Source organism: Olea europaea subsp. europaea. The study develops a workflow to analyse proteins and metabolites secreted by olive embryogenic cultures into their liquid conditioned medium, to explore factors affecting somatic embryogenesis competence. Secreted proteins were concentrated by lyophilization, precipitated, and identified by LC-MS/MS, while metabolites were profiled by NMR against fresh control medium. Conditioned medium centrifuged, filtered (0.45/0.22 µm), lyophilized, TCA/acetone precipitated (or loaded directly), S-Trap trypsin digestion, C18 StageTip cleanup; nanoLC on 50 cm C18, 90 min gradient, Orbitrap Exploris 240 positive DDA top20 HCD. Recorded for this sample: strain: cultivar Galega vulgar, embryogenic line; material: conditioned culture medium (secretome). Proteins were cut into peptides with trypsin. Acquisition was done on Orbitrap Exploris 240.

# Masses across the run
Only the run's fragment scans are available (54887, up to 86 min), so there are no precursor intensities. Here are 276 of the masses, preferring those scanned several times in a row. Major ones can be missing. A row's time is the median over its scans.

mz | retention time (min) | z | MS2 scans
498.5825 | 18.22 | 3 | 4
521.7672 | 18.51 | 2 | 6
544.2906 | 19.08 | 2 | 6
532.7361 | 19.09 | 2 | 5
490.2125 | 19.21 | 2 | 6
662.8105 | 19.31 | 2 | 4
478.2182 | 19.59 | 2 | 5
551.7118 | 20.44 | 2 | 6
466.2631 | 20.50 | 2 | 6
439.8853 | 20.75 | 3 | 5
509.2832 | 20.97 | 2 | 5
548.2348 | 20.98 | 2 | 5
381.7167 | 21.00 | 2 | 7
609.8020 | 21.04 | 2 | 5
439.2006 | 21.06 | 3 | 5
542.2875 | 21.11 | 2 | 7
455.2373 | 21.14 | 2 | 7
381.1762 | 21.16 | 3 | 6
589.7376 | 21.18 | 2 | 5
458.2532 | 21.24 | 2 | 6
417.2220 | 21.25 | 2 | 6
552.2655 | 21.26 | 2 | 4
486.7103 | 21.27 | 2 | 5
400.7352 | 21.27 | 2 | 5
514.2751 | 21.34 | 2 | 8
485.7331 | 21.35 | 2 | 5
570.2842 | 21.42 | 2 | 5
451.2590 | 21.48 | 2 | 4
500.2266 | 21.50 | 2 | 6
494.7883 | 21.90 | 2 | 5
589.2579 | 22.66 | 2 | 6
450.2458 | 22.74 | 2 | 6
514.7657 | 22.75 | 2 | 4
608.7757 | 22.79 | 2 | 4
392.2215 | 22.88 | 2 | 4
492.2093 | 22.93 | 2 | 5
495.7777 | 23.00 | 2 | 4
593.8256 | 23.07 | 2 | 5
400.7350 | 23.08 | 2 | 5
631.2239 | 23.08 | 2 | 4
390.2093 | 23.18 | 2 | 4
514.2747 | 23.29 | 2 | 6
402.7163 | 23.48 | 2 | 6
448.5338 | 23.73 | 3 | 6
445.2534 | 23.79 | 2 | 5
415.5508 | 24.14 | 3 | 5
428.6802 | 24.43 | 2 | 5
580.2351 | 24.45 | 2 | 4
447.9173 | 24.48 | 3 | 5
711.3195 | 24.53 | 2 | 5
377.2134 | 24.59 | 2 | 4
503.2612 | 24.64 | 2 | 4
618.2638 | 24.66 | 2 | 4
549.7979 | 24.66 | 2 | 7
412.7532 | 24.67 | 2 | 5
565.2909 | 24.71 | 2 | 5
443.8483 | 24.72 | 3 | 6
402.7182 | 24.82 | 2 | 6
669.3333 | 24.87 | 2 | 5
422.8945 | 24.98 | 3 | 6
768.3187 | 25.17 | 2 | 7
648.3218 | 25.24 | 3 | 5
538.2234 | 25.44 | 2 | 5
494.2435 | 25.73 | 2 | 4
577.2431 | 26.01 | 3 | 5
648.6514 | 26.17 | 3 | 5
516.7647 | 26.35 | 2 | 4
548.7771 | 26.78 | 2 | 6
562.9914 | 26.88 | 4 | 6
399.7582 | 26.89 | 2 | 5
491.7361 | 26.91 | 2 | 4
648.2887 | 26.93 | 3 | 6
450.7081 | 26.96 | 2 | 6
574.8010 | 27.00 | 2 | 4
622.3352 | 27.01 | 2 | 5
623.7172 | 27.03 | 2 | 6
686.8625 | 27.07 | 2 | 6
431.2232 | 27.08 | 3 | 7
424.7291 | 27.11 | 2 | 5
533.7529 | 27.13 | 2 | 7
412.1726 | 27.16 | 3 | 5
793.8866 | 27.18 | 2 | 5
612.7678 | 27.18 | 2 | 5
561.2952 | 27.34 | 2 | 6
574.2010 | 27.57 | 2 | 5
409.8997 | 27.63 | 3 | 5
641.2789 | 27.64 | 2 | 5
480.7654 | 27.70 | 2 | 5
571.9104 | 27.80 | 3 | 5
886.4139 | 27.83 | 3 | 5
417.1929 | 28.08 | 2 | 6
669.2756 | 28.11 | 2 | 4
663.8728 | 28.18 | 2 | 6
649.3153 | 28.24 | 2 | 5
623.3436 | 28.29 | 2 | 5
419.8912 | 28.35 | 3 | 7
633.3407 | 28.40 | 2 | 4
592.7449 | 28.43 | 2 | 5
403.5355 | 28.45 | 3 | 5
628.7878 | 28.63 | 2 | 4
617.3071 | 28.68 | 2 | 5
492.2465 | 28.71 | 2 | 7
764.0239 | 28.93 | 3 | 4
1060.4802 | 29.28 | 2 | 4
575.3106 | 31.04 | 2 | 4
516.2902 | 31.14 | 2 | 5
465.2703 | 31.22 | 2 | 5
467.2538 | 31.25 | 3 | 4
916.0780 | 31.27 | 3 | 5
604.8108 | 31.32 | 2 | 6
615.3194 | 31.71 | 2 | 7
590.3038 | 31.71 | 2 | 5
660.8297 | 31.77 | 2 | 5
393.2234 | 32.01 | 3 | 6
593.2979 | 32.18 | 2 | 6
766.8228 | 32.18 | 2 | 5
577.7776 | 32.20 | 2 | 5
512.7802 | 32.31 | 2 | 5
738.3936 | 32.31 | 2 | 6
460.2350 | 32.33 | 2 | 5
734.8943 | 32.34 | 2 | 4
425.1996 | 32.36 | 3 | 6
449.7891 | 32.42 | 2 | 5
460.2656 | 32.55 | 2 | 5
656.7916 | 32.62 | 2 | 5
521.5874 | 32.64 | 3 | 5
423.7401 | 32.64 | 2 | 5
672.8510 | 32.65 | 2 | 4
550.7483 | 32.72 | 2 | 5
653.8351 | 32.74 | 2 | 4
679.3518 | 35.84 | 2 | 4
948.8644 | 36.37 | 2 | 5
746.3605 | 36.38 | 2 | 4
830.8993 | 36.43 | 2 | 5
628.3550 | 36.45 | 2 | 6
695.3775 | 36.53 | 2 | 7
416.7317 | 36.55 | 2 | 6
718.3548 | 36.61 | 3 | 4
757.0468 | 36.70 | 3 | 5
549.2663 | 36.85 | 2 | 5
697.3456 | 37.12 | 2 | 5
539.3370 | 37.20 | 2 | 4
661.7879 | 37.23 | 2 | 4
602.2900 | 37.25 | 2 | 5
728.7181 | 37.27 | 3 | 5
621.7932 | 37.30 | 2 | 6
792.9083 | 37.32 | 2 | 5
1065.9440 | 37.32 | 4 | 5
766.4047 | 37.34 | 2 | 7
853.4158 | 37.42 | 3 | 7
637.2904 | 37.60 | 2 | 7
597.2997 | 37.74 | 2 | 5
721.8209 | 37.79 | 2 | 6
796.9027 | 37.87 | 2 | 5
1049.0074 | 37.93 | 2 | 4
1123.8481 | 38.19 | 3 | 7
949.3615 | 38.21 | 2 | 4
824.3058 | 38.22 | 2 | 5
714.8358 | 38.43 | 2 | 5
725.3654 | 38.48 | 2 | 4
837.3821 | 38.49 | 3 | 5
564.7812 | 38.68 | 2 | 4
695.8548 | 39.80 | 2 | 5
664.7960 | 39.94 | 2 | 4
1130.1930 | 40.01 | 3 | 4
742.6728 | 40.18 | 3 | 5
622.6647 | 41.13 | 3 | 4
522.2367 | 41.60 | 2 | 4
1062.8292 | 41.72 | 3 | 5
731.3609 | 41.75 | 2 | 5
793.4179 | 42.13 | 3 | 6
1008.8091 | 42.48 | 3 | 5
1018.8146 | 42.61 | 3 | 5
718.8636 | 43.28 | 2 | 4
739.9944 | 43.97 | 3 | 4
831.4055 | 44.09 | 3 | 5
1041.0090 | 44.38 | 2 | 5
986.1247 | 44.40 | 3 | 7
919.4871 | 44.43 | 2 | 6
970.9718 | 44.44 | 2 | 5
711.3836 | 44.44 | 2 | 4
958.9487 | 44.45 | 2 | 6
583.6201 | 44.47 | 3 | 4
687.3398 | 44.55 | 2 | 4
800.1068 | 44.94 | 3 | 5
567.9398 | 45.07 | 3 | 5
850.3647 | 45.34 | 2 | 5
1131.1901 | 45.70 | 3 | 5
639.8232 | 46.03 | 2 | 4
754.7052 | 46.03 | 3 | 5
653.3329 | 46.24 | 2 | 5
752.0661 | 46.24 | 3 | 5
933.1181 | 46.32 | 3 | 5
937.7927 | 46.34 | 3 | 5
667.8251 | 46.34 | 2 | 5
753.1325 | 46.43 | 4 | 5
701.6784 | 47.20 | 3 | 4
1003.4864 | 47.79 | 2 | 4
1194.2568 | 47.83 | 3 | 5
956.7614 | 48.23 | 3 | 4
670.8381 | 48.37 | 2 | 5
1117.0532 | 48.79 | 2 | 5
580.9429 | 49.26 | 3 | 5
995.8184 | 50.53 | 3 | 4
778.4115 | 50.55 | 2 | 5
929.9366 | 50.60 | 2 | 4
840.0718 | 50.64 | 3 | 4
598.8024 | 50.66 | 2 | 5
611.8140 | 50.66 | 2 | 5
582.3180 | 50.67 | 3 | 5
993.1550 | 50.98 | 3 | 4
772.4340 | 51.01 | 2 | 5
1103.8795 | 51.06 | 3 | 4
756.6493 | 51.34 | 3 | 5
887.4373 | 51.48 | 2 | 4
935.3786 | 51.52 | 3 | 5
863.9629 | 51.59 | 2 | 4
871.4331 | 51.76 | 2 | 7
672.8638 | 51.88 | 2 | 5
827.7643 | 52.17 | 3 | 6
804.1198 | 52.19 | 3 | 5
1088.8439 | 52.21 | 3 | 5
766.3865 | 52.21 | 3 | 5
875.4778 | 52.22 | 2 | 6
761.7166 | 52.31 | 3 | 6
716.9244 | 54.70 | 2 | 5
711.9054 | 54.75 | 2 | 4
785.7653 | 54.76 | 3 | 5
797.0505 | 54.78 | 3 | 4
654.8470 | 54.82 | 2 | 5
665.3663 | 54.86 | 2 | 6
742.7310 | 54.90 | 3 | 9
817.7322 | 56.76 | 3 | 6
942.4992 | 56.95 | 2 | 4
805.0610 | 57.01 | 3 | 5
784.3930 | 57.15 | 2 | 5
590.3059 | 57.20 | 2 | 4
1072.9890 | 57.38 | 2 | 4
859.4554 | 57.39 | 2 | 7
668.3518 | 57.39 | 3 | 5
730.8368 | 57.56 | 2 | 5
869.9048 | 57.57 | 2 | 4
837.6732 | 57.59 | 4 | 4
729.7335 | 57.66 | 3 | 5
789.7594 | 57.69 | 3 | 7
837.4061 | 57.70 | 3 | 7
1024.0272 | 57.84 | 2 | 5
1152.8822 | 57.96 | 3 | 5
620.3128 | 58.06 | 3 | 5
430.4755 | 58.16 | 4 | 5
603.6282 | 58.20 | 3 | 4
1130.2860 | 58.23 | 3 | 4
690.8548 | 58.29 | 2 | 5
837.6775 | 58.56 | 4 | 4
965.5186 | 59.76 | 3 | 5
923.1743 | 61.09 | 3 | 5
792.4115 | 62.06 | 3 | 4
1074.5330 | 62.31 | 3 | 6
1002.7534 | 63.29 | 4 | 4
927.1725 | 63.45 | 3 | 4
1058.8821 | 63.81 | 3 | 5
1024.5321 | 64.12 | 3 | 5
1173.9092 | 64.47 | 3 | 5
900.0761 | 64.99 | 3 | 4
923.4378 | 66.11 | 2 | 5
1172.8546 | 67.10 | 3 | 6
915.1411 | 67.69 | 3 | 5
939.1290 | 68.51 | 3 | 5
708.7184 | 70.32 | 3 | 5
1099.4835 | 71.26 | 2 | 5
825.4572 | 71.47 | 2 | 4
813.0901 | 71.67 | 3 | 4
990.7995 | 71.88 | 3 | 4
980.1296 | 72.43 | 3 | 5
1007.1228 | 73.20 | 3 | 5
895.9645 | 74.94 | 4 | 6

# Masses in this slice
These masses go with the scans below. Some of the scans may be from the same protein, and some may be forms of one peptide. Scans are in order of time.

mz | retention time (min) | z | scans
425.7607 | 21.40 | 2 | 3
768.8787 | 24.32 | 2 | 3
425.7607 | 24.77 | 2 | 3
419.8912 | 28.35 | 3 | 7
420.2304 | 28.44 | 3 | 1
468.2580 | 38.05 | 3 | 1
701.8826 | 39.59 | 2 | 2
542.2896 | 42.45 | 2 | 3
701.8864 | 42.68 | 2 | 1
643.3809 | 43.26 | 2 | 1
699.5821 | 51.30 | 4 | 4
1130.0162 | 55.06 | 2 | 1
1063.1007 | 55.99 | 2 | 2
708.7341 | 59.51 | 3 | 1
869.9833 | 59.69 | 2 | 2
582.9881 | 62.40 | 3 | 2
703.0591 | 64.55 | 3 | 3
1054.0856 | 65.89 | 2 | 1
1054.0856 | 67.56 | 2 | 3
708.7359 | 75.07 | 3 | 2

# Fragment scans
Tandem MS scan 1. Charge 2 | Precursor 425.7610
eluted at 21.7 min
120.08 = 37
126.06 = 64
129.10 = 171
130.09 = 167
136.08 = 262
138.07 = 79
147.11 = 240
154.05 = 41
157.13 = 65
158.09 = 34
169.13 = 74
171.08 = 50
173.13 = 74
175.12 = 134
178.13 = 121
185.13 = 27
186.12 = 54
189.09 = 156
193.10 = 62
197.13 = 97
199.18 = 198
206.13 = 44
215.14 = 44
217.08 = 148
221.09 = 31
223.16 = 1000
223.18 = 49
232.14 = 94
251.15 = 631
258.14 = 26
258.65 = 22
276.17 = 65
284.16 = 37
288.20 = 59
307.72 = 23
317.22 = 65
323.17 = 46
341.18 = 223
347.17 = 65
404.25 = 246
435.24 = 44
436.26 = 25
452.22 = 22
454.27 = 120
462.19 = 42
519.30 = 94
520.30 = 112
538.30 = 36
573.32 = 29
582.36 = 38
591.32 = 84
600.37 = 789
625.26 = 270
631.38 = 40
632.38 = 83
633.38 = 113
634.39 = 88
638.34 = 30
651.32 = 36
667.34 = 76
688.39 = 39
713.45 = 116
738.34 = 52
Ranked matches:
#1 HLPVSGIK (confident, 99%)
Fragment matches: 223.16 = a2; 600.37 = y6; 251.15 = b2; 404.25 = y4; 147.11 = y1; 341.18 = int. PVSG; 129.10 = y1-H2O; 130.09 = y1-NH3; 454.27 = int. PVSGI; 713.45 = y7; 197.13 = int. PV; 591.32 = b6; 169.13 = int. PV-CO; 317.22 = y3; 582.36 = y6-H2O; 284.16 = int. PVS; 573.32 = b6-H2O; 258.14 = int. SGI; 258.65 = b5-H2O 2+

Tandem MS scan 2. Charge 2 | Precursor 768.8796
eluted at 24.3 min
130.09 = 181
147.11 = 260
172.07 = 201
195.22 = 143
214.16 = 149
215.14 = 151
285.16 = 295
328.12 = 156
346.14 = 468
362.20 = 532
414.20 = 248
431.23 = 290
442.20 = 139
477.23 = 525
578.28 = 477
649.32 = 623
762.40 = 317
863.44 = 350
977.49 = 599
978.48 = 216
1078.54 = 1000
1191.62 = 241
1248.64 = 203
Ranked matches:
#1 SSNGLTNTLATDGASK (confident, 99%)
Fragment matches: 1078.54 = y11; 649.32 = y7; 977.49 = y10; 362.20 = y4; 477.23 = y5; 578.28 = y6; 346.14 = b4; 762.40 = y8; 285.16 = int. NGL; 147.11 = y1; 1191.62 = y12; 1248.64 = y13; 172.07 = int. NG; 130.09 = y1-NH3; 328.12 = b4-H2O; 215.14 = int. LT; 442.20 = b5-NH3

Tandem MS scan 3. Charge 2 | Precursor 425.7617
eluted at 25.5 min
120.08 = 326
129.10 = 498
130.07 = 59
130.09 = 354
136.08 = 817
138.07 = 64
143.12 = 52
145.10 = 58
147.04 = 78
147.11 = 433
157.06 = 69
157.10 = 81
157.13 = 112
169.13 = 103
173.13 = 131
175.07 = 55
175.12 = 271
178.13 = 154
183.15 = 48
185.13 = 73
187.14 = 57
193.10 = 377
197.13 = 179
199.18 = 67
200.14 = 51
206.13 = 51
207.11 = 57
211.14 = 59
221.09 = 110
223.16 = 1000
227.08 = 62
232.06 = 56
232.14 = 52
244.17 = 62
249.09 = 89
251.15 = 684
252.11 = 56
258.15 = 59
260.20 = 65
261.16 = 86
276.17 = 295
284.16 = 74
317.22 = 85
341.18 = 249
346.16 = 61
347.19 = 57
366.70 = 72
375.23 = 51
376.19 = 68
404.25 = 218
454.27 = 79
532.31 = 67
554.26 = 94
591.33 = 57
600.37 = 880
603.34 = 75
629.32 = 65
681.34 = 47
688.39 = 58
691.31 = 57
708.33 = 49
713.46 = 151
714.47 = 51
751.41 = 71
Same precursor as scan 1, but 4 min later. The peaks in common include that scan's b2, b6, y1, y3, y4, y6 and y7.
Ranked matches:
#1 HLPVSGIK (confident, 98%)
Fragment matches: 223.16 = a2; 600.37 = y6; 251.15 = b2; 129.10 = y1-H2O; 147.11 = y1; 130.09 = y1-NH3; 341.18 = int. PVSG; 404.25 = y4; 713.46 = y7; 317.22 = y3; 454.27 = int. PVSGI; 284.16 = int. PVS; 260.20 = y2; 258.15 = int. SGI; 591.33 = b6

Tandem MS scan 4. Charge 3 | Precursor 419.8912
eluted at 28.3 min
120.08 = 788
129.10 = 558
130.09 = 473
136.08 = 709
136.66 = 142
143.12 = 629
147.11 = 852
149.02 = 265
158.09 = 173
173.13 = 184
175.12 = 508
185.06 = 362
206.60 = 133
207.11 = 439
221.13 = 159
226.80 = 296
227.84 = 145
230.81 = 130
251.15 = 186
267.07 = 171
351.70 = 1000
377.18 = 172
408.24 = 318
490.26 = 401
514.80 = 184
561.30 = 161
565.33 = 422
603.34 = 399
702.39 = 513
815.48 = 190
Ranked matches:
#1 DNGGVIHATFVK (probable, 90%)
Fragment matches: 351.70 = y6 2+; 147.11 = y1; 120.08 = immonium F; 129.10 = y1-H2O; 702.39 = y6; 130.09 = y1-NH3; 565.33 = y5; 408.24 = y7 2+; 815.48 = y7; 251.15 = int. IH; 514.80 = y10 2+

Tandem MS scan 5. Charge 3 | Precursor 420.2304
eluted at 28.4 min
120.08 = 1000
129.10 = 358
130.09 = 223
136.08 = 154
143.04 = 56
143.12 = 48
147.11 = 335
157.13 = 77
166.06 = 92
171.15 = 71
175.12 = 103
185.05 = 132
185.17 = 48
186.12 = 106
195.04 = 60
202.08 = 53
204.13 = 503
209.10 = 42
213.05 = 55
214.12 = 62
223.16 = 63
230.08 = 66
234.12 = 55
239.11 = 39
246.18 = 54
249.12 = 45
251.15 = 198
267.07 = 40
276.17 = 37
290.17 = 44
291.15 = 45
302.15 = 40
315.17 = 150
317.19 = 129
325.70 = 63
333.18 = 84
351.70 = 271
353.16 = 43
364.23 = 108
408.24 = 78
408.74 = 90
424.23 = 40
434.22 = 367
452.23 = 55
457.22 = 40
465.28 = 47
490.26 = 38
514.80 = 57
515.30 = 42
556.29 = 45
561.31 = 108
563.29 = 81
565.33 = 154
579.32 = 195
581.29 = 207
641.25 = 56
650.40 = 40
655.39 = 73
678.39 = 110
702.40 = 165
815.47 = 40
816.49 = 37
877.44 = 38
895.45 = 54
Ranked matches:
#1 DNGGVIHATFVK selected as M+1 (probable, 90%)
Fragment matches: 120.08 = immonium F; 129.10 = y1-H2O; 147.11 = y1; 351.70 = y6 2+; 130.09 = y1-NH3; 702.40 = y6; 565.33 = y5; 408.74 = y7 2+ iso1; 408.24 = y7 2+; 230.08 = b2; 214.12 = int. GGV; 514.80 = y10 2+; 213.05 = b2-NH3; 246.18 = y2; 202.08 = a2; 457.22 = int. HATF; 815.47 = y7

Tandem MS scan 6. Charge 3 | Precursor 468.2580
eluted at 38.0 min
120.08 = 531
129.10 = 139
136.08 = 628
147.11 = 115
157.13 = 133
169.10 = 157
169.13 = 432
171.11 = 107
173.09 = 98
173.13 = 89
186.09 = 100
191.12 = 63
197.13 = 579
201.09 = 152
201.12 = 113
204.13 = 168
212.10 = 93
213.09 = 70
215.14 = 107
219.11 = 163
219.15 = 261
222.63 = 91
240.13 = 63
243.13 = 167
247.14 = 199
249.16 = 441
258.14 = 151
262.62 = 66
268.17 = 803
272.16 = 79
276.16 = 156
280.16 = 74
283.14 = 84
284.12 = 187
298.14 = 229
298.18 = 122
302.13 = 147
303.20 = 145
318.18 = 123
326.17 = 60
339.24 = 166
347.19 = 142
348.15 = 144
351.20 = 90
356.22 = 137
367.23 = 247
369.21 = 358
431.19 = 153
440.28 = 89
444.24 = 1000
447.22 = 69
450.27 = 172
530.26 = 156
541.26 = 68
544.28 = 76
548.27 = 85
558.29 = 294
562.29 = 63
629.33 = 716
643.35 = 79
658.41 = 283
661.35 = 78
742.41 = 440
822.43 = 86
Ranked matches:
#1 VFAETLLANPAEK (confident, 99%)
Fragment matches: 444.24 = y4; 629.33 = y6; 120.08 = immonium F; 742.41 = y7; 558.29 = y5; 219.15 = a2; 298.14 = int. PAE; 247.14 = b2; 284.12 = int. AET-H2O; 276.16 = y2; 530.26 = b5-H2O; 258.14 = y2-H2O; 302.13 = int. AET; 348.15 = int. FAE; 347.19 = y3; 129.10 = y1-H2O; 318.18 = b3; 147.11 = y1; 222.63 = y4 2+; 548.27 = b5; 283.14 = int. ANP; 643.35 = b6-H2O; 661.35 = b6; 447.22 = b4; 541.26 = y5-NH3

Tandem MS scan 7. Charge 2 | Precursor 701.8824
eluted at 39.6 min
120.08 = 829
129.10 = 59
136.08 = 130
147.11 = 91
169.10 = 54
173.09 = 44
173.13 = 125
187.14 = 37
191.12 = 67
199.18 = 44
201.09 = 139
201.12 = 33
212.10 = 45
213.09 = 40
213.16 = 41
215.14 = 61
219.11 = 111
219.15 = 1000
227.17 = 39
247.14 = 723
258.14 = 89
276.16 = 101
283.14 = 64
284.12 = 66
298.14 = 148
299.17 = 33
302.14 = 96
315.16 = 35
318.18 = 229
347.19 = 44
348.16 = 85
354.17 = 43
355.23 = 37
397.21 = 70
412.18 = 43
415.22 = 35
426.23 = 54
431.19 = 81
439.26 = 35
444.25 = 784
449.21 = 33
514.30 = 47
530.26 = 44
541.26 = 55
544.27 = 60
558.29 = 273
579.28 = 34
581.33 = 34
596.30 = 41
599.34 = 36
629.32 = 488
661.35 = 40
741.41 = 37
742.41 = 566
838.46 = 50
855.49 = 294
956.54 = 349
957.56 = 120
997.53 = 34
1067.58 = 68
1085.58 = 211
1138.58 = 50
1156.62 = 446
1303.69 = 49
The same neutral mass as scan 6, in a different charge state, but 2 min later. The peaks in common include that scan's b6, y1, y2, y3, y4, y5, y6 and y7.
Ranked matches:
#1 VFAETLLANPAEK (confident, 99%)
Fragment matches: 219.15 = a2; 120.08 = immonium F; 444.25 = y4; 247.14 = b2; 742.41 = y7; 629.32 = y6; 1156.62 = y11; 956.54 = y9; 855.49 = y8; 558.29 = y5; 318.18 = b3; 1085.58 = y10; 298.14 = int. PAE; 201.09 = int. AE; 219.11 = int. FA; 276.16 = y2; 302.14 = int. AET; 147.11 = y1; 258.14 = y2-H2O; 348.16 = int. FAE; 1067.58 = y10-H2O; 191.12 = int. FA-CO; 284.12 = int. AET-H2O; 283.14 = int. ANP; 215.14 = int. TL; 129.10 = y1-H2O; 541.26 = y5-NH3; 426.23 = y4-H2O; 169.10 = int. PA; 838.46 = y8-NH3; 1303.69 = y12; 212.10 = int. NP; 199.18 = int. LL-CO; 347.19 = y3; 173.09 = int. AE-CO; 530.26 = b5-H2O; 354.17 = int. ANPA; 412.18 = int. NPAE; 661.35 = b6; 227.17 = int. LL; 187.14 = int. TL-CO; 315.16 = y6 2+; 415.22 = int. AETL; 449.21 = int. FAET; 299.17 = int. LAN

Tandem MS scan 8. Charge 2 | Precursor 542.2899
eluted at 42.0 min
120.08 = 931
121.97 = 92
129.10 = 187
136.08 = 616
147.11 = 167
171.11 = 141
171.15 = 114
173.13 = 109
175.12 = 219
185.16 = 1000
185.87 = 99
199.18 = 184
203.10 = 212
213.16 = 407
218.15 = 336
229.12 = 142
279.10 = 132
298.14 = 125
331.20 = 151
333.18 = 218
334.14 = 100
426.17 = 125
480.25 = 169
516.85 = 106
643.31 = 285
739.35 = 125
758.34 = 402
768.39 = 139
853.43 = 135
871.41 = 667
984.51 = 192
Ranked matches:
#1 VLLDYFDAK (confident, 99%)
Fragment matches: 185.16 = a2; 120.08 = immonium F; 871.41 = y7; 136.08 = immonium Y; 213.16 = b2; 758.34 = y6; 218.15 = y2; 643.31 = y5; 333.18 = y3; 984.51 = y8; 129.10 = y1-H2O; 480.25 = y4; 147.11 = y1; 229.12 = int. LD; 279.10 = int. DY; 426.17 = int. DYF

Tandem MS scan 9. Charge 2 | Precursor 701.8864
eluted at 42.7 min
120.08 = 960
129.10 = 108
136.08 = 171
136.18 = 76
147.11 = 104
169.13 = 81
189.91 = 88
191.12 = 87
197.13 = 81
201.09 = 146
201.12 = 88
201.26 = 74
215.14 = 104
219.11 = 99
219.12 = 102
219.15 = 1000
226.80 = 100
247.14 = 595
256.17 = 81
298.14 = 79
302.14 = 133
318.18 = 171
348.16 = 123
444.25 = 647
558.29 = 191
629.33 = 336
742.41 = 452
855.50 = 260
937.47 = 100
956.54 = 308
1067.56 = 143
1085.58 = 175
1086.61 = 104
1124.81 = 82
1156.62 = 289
The same neutral mass as scan 6, at another charge, but 5 min later. The peaks in common include scan 6's b2, b3, y1, y4, y5, y6 and y7.
Ranked matches:
#1 VFAETLLANPAEK (confident, 99%)
Fragment matches: 219.15 = a2; 120.08 = immonium F; 444.25 = y4; 247.14 = b2; 742.41 = y7; 629.33 = y6; 956.54 = y9; 1156.62 = y11; 855.50 = y8; 558.29 = y5; 1085.58 = y10; 318.18 = b3; 201.09 = int. AE; 1067.56 = y10-H2O; 302.14 = int. AET; 348.16 = int. FAE; 129.10 = y1-H2O; 215.14 = int. TL; 147.11 = y1; 219.11 = int. FA; 191.12 = int. FA-CO; 197.13 = int. TL-H2O; 298.14 = int. PAE

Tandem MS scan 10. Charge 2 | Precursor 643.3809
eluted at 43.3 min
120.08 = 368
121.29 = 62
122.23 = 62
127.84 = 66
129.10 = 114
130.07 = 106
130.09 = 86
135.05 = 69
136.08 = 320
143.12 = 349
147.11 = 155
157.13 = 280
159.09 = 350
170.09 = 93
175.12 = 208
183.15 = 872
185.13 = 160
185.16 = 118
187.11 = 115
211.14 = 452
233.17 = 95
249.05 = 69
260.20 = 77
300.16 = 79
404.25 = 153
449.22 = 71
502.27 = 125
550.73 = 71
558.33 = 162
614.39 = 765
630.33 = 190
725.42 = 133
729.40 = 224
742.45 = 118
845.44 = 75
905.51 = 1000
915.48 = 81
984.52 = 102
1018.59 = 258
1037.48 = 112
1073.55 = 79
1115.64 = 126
Ranked matches:
#1 GIPIYQPLSGLK (confident, 99%)
Fragment matches: 905.51 = y8; 183.15 = int. IP-CO; 614.39 = y6; 211.14 = int. IP; 143.12 = a2; 136.08 = immonium Y; 1018.59 = y9; 558.33 = y10 2+; 147.11 = y1; 404.25 = y4; 725.42 = y7-NH3; 1115.64 = y10; 502.27 = int. PIYQ; 742.45 = y7; 129.10 = y1-H2O; 130.09 = y1-NH3; 260.20 = y2

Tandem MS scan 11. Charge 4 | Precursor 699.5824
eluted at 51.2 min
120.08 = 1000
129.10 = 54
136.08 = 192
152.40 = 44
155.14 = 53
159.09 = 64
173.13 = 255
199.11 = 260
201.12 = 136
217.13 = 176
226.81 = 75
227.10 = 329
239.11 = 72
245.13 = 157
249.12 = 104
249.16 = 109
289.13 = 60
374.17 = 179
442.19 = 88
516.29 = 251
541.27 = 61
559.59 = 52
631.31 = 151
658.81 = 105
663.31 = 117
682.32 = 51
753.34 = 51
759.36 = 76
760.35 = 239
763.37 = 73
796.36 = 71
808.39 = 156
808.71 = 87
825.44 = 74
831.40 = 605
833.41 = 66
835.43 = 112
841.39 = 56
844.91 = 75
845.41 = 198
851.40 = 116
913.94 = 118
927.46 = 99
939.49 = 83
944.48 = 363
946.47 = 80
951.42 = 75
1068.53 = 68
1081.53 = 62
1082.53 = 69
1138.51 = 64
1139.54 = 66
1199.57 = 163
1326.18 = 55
Ranked matches:
#1 FPEFSTFNHYLTETHLAEDINNR (probable, 90%)
Fragment matches: 120.08 = immonium F; 831.40 = y7; 944.48 = y8; 227.10 = int. PE; 199.11 = int. PE-CO; 516.29 = y4; 760.35 = y6; 136.08 = immonium Y; 374.17 = b3; 217.13 = a2; 245.13 = b2; 631.31 = y5; 249.12 = int. TF; 927.46 = y8-NH3; 844.91 = y14 2+; 763.37 = y13 2+; 239.11 = int. TH; 1082.53 = y9 iso1; 1081.53 = y9; 541.27 = y9 2+

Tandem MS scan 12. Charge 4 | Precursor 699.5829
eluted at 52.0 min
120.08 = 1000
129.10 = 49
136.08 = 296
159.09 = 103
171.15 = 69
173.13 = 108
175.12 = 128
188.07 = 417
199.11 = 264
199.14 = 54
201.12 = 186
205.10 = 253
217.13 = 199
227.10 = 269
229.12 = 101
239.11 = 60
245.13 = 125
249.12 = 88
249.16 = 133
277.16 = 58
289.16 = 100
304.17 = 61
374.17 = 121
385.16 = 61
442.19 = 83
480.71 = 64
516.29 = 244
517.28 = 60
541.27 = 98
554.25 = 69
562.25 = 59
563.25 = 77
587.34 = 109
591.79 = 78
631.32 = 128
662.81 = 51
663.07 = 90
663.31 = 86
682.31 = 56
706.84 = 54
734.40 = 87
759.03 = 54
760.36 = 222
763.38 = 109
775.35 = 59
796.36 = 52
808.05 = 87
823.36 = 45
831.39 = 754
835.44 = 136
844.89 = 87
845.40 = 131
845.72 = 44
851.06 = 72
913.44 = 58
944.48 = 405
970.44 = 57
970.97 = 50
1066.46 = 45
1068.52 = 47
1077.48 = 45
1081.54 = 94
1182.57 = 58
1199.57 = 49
Same precursor as scan 11. Shared peaks include scan 11's y4, y5, y6, y7, y8, y9, y9 2+ and y13 2+.
Ranked matches:
#1 FPEFSTFNHYLTETHLAEDINNR (confident, 99%)
Fragment matches: 120.08 = immonium F; 831.39 = y7; 944.48 = y8; 136.08 = immonium Y; 227.10 = int. PE; 199.11 = int. PE-CO; 516.29 = y4; 760.36 = y6; 217.13 = a2; 201.12 = int. DI-CO; 249.16 = int. YL-CO; 631.32 = y5; 175.12 = y1; 245.13 = b2; 374.17 = b3; 763.38 = y13 2+; 229.12 = int. DI; 289.16 = y2; 541.27 = y9 2+; 1081.54 = y9; 663.07 = y22 4+ iso1; 249.12 = int. TF; 808.05 = y20 3+; 591.79 = y10 2+; 851.06 = y21 3+; 554.25 = b9 2+; 239.11 = int. TH; 562.25 = int. PEFST; 913.44 = y15 2+; 277.16 = int. YL; 1182.57 = y10; 970.44 = b8; 706.84 = y12 2+; 759.03 = y19 3+; 662.81 = y22 4+

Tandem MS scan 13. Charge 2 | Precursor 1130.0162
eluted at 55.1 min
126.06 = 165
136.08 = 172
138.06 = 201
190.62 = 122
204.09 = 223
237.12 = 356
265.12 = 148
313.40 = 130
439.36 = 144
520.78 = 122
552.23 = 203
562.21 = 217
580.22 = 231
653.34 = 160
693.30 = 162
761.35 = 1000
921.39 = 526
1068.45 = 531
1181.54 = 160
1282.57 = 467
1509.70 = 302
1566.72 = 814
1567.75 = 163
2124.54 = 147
Ranked matches:
#1 TYEDAIGGGLTIFC(+57.02)PGDDVMK (probable, 90%)
Fragment matches: 761.35 = y7; 1566.72 = y15; 1068.45 = y9; 921.39 = y8; 1282.57 = y11; 237.12 = a2; 1509.70 = y14; 580.22 = b5; 562.21 = b5-H2O; 552.23 = a5; 136.08 = immonium Y; 693.30 = b6; 1181.54 = y10; 265.12 = b2

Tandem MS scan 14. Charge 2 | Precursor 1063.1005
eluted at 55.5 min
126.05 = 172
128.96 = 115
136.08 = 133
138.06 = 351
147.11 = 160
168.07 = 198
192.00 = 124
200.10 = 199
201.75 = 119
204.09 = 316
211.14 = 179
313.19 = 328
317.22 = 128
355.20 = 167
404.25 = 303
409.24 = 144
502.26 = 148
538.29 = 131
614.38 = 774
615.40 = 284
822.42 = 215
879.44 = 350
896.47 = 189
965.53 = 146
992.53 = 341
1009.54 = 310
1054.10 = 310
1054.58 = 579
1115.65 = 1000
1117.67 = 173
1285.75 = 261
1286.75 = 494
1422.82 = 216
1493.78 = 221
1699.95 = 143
Ranked matches:
#1 QALLEFHGIPIYQPLSGLK selected as M+1 (confident, 99%)
Fragment matches: 1115.65 = y10; 614.38 = y6; 1286.75 = y12 iso1; 879.44 = b8-NH3; 992.53 = b9-NH3; 313.19 = b3; 1009.54 = b9; 1054.10 = parent-NH3 2+; 404.25 = y4; 1285.75 = y12; 1493.78 = b13-NH3; 1422.82 = y13; 822.42 = b7-NH3; 200.10 = b2; 896.47 = b8; 211.14 = int. IP; 355.20 = int. PLSG; 147.11 = y1; 502.26 = int. PIYQ; 409.24 = b4-NH3; 136.08 = immonium Y; 538.29 = b5-NH3; 317.22 = y3

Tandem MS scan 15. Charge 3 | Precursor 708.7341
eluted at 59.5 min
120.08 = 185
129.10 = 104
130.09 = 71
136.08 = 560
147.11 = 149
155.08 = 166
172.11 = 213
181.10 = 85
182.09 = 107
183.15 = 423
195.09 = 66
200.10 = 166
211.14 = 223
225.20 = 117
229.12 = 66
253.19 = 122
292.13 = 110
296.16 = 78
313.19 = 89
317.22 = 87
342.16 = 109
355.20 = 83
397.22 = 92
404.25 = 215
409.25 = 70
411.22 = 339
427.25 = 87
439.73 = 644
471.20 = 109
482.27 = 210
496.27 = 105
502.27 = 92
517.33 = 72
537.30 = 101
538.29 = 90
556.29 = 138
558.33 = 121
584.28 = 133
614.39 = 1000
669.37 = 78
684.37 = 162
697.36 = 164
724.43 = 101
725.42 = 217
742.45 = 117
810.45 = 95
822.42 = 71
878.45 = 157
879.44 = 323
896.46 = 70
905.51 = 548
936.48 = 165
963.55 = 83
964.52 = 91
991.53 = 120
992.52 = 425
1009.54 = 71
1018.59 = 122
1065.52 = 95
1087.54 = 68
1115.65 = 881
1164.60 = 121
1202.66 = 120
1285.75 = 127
Compared with scan 10, this peptide measures about 838.43 Da heavier. Shared peaks include that scan's y1, y4, y6, y7, y8, y9, y10 and y10 2+.
Ranked matches:
#1 QALLEFHGIPIYQPLSGLK (confident, 99%)
Fragment matches: 614.39 = y6; 1115.65 = y10; 439.73 = b8-H2O 2+; 136.08 = immonium Y; 905.51 = y8; 992.52 = b9-NH3; 183.15 = int. IP-CO; 411.22 = b7-H2O 2+; 879.44 = b8-NH3; 211.14 = int. IP; 725.42 = y7-NH3; 404.25 = y4; 172.11 = a2; 120.08 = immonium F; 200.10 = b2; 684.37 = b6-H2O; 878.45 = b8-H2O; 147.11 = y1; 1285.75 = y12; 1018.59 = y9; 558.33 = y10 2+; 1202.66 = b11-NH3; 991.53 = b9-H2O; 742.45 = y7; 292.13 = int. YQ; 471.20 = int. EFHG; 342.16 = int. FHG; 182.09 = b2-H2O; 496.27 = b9-H2O 2+; 129.10 = y1-H2O; 537.30 = b5-H2O; 502.27 = int. PIYQ; 538.29 = b5-NH3; 313.19 = b3; 317.22 = y3; 355.20 = int. PLSG; 296.16 = b3-NH3; 517.33 = y5; 822.42 = b7-NH3; 1009.54 = b9; 130.09 = y1-NH3; 896.46 = b8; 409.25 = b4-NH3; 195.09 = int. HG

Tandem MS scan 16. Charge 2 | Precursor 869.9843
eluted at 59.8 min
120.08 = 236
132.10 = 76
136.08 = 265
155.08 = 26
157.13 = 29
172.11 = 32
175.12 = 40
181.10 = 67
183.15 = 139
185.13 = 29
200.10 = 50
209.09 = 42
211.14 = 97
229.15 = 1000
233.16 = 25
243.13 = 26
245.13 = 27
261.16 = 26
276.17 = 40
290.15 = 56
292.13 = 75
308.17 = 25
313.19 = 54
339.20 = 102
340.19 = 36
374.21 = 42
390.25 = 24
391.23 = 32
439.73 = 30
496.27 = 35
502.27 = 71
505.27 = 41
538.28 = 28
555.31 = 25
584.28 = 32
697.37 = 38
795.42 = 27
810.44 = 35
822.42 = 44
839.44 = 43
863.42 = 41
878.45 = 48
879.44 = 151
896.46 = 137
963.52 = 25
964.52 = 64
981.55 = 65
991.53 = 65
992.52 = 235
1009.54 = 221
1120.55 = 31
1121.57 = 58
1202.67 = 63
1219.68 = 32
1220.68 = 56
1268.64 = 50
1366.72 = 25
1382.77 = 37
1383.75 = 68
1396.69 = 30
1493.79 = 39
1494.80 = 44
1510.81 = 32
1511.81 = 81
Compared with scan 15, the neutral mass is about 385.23 Da lighter. Recurring here: scan 15's b2, b3, b8 and b9. Moved by the same mass: scan 15's y6 to 229.15 (y2 here).
Ranked matches:
#1 QALLEFHGIPIYQPL (confident, 99%)
Fragment matches: 229.15 = y2; 136.08 = immonium Y; 120.08 = immonium F; 992.52 = b9-NH3; 1009.54 = b9; 879.44 = b8-NH3; 896.46 = b8; 339.20 = y3-H2O; 211.14 = y2-H2O; 132.10 = y1; 292.13 = int. YQ; 502.27 = y4-H2O; 981.55 = a9; 991.53 = b9-H2O; 1202.67 = b11-NH3; 313.19 = b3; 200.10 = b2; 878.45 = b8-H2O; 1494.80 = b13-NH3 iso1; 822.42 = b7-NH3; 839.44 = b7; 374.21 = int. PIY; 505.27 = b9 2+; 1493.79 = b13-NH3; 340.19 = y3-NH3; 496.27 = b9-H2O 2+; 172.11 = a2; 1219.68 = b11; 1510.81 = b13; 439.73 = b8-H2O 2+; 157.13 = int. AL-CO; 185.13 = int. AL; 538.28 = b5-NH3; 795.42 = b14-H2O 2+; 243.13 = int. LE; 555.31 = b5; 308.17 = int. HGI

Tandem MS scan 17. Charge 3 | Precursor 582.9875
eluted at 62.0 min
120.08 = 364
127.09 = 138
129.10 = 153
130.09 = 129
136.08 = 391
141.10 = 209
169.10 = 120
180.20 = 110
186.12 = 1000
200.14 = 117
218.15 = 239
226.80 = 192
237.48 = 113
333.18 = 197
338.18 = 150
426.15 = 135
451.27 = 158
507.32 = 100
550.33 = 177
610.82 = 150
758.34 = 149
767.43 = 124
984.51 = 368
Against scan 8, the neutral mass is about 663.38 Da heavier. Shared peaks include scan 8's y2, y3, y6 and y8.
Ranked matches:
#1 NVLSLHVLLDYFDAK (probable, 90%)
Fragment matches: 186.12 = a2; 136.08 = immonium Y; 984.51 = y8; 120.08 = immonium F; 218.15 = y2; 333.18 = y3; 451.27 = int. LSLH; 129.10 = y1-H2O; 610.82 = y10 2+; 758.34 = y6; 130.09 = y1-NH3; 767.43 = y13 2+; 200.14 = y2-H2O

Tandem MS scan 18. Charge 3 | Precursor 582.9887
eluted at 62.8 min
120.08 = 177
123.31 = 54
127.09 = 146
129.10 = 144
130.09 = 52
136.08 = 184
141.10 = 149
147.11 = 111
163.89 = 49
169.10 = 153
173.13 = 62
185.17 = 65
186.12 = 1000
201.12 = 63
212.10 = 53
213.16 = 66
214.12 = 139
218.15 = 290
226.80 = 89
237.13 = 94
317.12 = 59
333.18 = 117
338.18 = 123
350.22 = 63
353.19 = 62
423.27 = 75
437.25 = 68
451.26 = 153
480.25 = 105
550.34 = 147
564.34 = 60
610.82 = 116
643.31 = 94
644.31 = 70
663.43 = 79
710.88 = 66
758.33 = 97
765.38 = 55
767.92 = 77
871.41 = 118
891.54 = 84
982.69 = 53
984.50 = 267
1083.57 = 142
Same precursor as scan 17. Recurring here: that scan's y2, y3, y6, y8 and y10 2+.
Ranked matches:
#1 NVLSLHVLLDYFDAK (confident, 99%)
Fragment matches: 186.12 = a2; 218.15 = y2; 984.50 = y8; 136.08 = immonium Y; 120.08 = immonium F; 451.26 = int. LSLH; 129.10 = y1-H2O; 1083.57 = y9; 214.12 = b2; 338.18 = int. SLH; 871.41 = y7; 333.18 = y3; 610.82 = y10 2+; 147.11 = y1; 480.25 = y4; 758.33 = y6; 237.13 = int. HV; 643.31 = y5; 710.88 = y12 2+; 213.16 = int. VL; 185.17 = int. VL-CO; 201.12 = y2-NH3; 350.22 = int. LHV; 130.09 = y1-NH3

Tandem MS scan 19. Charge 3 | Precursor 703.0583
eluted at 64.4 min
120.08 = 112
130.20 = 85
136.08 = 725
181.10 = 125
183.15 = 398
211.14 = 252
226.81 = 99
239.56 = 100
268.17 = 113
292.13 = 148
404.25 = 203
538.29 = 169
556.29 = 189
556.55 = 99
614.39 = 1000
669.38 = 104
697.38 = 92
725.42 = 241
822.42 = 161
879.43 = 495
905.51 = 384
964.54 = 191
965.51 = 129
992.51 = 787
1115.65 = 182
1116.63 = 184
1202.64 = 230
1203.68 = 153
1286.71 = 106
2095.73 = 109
Relative to scan 15, this peptide measures about 17.03 Da lighter. Recurring here: that scan's y4, y6, y8 and y10. Moved by the same mass: that scan's b8 to 879.43, b9 to 992.51.
Ranked matches:
#1 (-17.03)-QALLEFHGIPIYQPLSGLK (probable, 90%)
Fragment matches: 614.39 = y6; 992.51 = b9; 136.08 = immonium Y; 879.43 = b8; 183.15 = int. IP-CO; 905.51 = y8; 211.14 = int. IP; 725.42 = y7-NH3; 1202.64 = b11; 404.25 = y4; 1115.65 = y10; 538.29 = b5; 822.42 = b7; 292.13 = int. YQ; 268.17 = a3; 120.08 = immonium F; 697.38 = parent-NH3 3+

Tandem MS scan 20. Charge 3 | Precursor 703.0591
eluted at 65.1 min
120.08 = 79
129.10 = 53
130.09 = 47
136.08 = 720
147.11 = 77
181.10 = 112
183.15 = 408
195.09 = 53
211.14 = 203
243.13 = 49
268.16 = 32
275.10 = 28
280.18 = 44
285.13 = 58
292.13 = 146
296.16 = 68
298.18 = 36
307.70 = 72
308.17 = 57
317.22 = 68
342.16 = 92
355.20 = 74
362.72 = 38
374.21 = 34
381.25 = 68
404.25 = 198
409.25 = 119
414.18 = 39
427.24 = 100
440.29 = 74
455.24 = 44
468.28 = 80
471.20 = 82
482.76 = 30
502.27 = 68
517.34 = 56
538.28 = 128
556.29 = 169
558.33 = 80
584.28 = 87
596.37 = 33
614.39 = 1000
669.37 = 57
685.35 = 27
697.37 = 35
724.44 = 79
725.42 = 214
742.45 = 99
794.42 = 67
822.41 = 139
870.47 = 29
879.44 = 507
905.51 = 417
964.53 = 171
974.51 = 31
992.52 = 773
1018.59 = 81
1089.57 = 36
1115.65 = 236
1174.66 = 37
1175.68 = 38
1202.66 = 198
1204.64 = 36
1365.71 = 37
Same precursor as scan 19. Recurring here: scan 19's b7, b8, b9, b11, y4, y6, y8 and y10.
Ranked matches:
#1 (-17.03)-QALLEFHGIPIYQPLSGLK (confident, 99%)
Fragment matches: 614.39 = y6; 992.52 = b9; 136.08 = immonium Y; 879.44 = b8; 905.51 = y8; 183.15 = int. IP-CO; 1115.65 = y10; 725.42 = y7-NH3; 211.14 = int. IP; 404.25 = y4; 1202.66 = b11; 964.53 = a9; 292.13 = int. YQ; 822.41 = b7; 538.28 = b5; 409.25 = b4; 742.45 = y7; 342.16 = int. FHG; 471.20 = int. EFHG; 1018.59 = y9; 558.33 = y10 2+; 468.28 = int. PLSGL; 724.44 = y7-H2O; 120.08 = immonium F; 147.11 = y1; 355.20 = int. PLSG; 307.70 = y6 2+; 296.16 = b3; 317.22 = y3; 502.27 = int. PIYQ; 381.25 = a4; 794.42 = a7; 285.13 = int. FH; 517.34 = y5; 129.10 = y1-H2O; 195.09 = int. HG; 243.13 = int. LE; 130.09 = y1-NH3; 455.24 = int. FHGI; 414.18 = int. EFH; 362.72 = y7-H2O 2+; 1365.71 = b12; 1174.66 = a11; 298.18 = int. PLS; 1089.57 = b10; 374.21 = int. PIY; 268.16 = a3; 974.51 = b9-H2O; 685.35 = b6

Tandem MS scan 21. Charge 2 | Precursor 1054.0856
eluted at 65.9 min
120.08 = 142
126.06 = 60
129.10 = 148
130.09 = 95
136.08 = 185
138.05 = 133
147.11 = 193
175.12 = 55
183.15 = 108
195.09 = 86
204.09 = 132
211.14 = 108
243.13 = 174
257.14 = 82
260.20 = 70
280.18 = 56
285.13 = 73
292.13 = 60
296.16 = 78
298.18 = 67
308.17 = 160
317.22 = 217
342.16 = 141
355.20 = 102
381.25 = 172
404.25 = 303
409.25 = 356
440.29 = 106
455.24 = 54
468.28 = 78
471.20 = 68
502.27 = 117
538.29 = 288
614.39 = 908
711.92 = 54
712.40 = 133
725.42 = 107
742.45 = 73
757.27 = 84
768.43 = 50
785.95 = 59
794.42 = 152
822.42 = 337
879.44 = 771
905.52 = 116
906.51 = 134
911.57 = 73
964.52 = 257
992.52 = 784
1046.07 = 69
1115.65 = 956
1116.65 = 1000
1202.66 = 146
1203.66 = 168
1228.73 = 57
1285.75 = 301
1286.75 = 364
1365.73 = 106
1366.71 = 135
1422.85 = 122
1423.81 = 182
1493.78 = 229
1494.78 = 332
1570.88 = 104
Same neutral mass as scan 20, in a different charge state. The peaks in common include scan 20's b12, y1, y3, y4, y6, y7, y8 and y10.
Ranked matches:
#1 (-17.03)-QALLEFHGIPIYQPLSGLK (confident, 99%)
Fragment matches: 1116.65 = y10 iso1; 1115.65 = y10; 614.39 = y6; 992.52 = b9; 879.44 = b8; 1286.75 = y12 iso1; 409.25 = b4; 822.42 = b7; 1494.78 = b13 iso1; 404.25 = y4; 1285.75 = y12; 538.29 = b5; 964.52 = a9; 1493.78 = b13; 317.22 = y3; 147.11 = y1; 136.08 = immonium Y; 243.13 = int. LE; 381.25 = a4; 1203.66 = b11 iso1; 308.17 = int. HGI; 794.42 = a7; 129.10 = y1-H2O; 1202.66 = b11; 120.08 = immonium F; 342.16 = int. FHG; 906.51 = y16 2+; 712.40 = int. PIYQPL; 502.27 = int. PIYQ; 905.52 = y8; 183.15 = int. IP-CO; 211.14 = int. IP; 725.42 = y7-NH3; 1365.73 = b12; 355.20 = int. PLSG; 130.09 = y1-NH3; 195.09 = int. HG; 257.14 = int. FH-CO; 468.28 = int. PLSGL; 296.16 = b3; 742.45 = y7; 285.13 = int. FH; 260.20 = y2; 471.20 = int. EFHG; 298.18 = int. PLS; 292.13 = int. YQ; 1228.73 = y11; 711.92 = y13 2+; 455.24 = int. FHGI

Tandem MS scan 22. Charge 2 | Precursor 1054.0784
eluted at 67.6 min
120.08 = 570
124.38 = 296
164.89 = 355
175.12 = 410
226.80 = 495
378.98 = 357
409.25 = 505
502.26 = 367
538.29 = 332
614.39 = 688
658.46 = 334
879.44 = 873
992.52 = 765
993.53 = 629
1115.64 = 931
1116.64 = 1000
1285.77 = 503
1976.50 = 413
Same neutral mass as scan 19, in a different charge state, but 3 min later. Recurring here: scan 19's b5, b8, b9, y6 and y10.
Ranked matches:
#1 (-17.03)-QALLEFHGIPIYQPLSGLK (probable, 90%)
Fragment matches: 1116.64 = y10 iso1; 1115.64 = y10; 879.44 = b8; 992.52 = b9; 614.39 = y6; 120.08 = immonium F; 409.25 = b4; 1285.77 = y12; 538.29 = b5

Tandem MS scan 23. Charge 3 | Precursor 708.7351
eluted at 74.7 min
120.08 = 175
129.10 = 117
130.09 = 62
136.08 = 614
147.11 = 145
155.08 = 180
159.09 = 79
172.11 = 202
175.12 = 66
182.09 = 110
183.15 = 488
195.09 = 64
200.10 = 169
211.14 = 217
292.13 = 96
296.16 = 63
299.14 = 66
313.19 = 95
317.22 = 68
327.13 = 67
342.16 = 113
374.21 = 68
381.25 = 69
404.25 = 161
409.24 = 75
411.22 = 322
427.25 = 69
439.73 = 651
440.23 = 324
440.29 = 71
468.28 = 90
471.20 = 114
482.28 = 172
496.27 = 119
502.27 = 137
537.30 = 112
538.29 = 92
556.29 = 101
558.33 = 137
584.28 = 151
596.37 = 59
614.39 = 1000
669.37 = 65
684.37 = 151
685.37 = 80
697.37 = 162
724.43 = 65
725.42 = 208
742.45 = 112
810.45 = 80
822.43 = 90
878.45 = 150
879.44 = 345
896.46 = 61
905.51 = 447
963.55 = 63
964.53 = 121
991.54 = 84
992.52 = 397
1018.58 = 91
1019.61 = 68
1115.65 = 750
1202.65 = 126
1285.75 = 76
The same precursor as scan 15, but 15 min later. Shared peaks include scan 15's y3, y4, y6, y7, y8, y10, y10 2+ and y12.
Ranked matches:
#1 QALLEFHGIPIYQPLSGLK (confident, 99%)
Fragment matches: 614.39 = y6; 1115.65 = y10; 439.73 = b8-H2O 2+; 136.08 = immonium Y; 183.15 = int. IP-CO; 905.51 = y8; 992.52 = b9-NH3; 879.44 = b8-NH3; 440.23 = b8-NH3 2+; 411.22 = b7-H2O 2+; 211.14 = int. IP; 725.42 = y7-NH3; 172.11 = a2; 120.08 = immonium F; 200.10 = b2; 404.25 = y4; 684.37 = b6-H2O; 878.45 = b8-H2O; 147.11 = y1; 502.27 = int. PIYQ; 558.33 = y10 2+; 1202.65 = b11-NH3; 496.27 = b9-H2O 2+; 129.10 = y1-H2O; 471.20 = int. EFHG; 342.16 = int. FHG; 742.45 = y7; 537.30 = b5-H2O; 182.09 = b2-H2O; 292.13 = int. YQ; 313.19 = b3; 538.29 = b5-NH3; 468.28 = int. PLSGL; 991.54 = b9-H2O; 1285.75 = y12; 409.24 = b4-NH3; 381.25 = int. GIPI; 374.21 = int. PIY; 317.22 = y3; 724.43 = y7-H2O; 195.09 = int. HG; 296.16 = b3-NH3; 130.09 = y1-NH3; 896.46 = b8; 596.37 = y6-H2O

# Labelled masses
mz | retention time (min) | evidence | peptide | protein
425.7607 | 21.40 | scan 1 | HLPVSGIK | Fasciclin-like arabinogalactan 1 (A0A8S0SSC1)
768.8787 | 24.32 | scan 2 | SSNGLTNTLATDGASK | Fasciclin-like arabinogalactan 1 (A0A8S0SSC1)
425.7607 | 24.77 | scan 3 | HLPVSGIK | Fasciclin-like arabinogalactan 1 (A0A8S0SSC1)
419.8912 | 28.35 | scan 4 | DNGGVIHATFVK | Fasciclin-like arabinogalactan 1 (A0A8S0SSC1)
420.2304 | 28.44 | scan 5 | DNGGVIHATFVK selected as M+1 | Fasciclin-like arabinogalactan 1 (A0A8S0SSC1)
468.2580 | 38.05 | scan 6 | VFAETLLANPAEK | Fasciclin-like arabinogalactan 1 (A0A8S0SSC1)
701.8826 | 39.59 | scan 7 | VFAETLLANPAEK | Fasciclin-like arabinogalactan 1 (A0A8S0SSC1)
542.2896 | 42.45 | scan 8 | VLLDYFDAK | Fasciclin-like arabinogalactan 1 (A0A8S0SSC1)
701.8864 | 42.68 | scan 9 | VFAETLLANPAEK | Fasciclin-like arabinogalactan 1 (A0A8S0SSC1)
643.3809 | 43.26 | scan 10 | GIPIYQPLSGLK | Fasciclin-like arabinogalactan 1 (A0A8S0SSC1)
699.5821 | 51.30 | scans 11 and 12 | FPEFSTFNHYLTETHLAEDINNR | Fasciclin-like arabinogalactan 1 (A0A8S0SSC1)
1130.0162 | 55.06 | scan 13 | TYEDAIGGGLTIFC(+57.02)PGDDVMK | Fasciclin-like arabinogalactan 1 (A0A8S0SSC1)
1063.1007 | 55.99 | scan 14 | QALLEFHGIPIYQPLSGLK selected as M+1 | Fasciclin-like arabinogalactan 1 (A0A8S0SSC1)
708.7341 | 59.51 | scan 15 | QALLEFHGIPIYQPLSGLK | Fasciclin-like arabinogalactan 1 (A0A8S0SSC1)
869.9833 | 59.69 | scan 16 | QALLEFHGIPIYQPL | Fasciclin-like arabinogalactan 1 (A0A8S0SSC1)
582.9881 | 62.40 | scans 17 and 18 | NVLSLHVLLDYFDAK | Fasciclin-like arabinogalactan 1 (A0A8S0SSC1)
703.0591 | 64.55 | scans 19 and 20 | (-17.03)-QALLEFHGIPIYQPLSGLK | Fasciclin-like arabinogalactan 1 (A0A8S0SSC1)
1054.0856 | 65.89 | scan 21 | (-17.03)-QALLEFHGIPIYQPLSGLK | Fasciclin-like arabinogalactan 1 (A0A8S0SSC1)
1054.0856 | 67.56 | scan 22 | (-17.03)-QALLEFHGIPIYQPLSGLK | Fasciclin-like arabinogalactan 1 (A0A8S0SSC1)
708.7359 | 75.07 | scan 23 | QALLEFHGIPIYQPLSGLK | Fasciclin-like arabinogalactan 1 (A0A8S0SSC1)

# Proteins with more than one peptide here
- Scans 1, 2, 3, 4, 5, 6, 7, 8, 9, 10, 11, 12, 13, 14, 15, 16, 17, 18, 19, 20, 21, 22 and 23: 11 peptides of Fasciclin-like arabinogalactan 1 (OLEA9_A015667, A0A8S0SSC1). These scans cover residues 32-54, 74-96, 141-152, 198-231 and 246-280 of its 407 residues.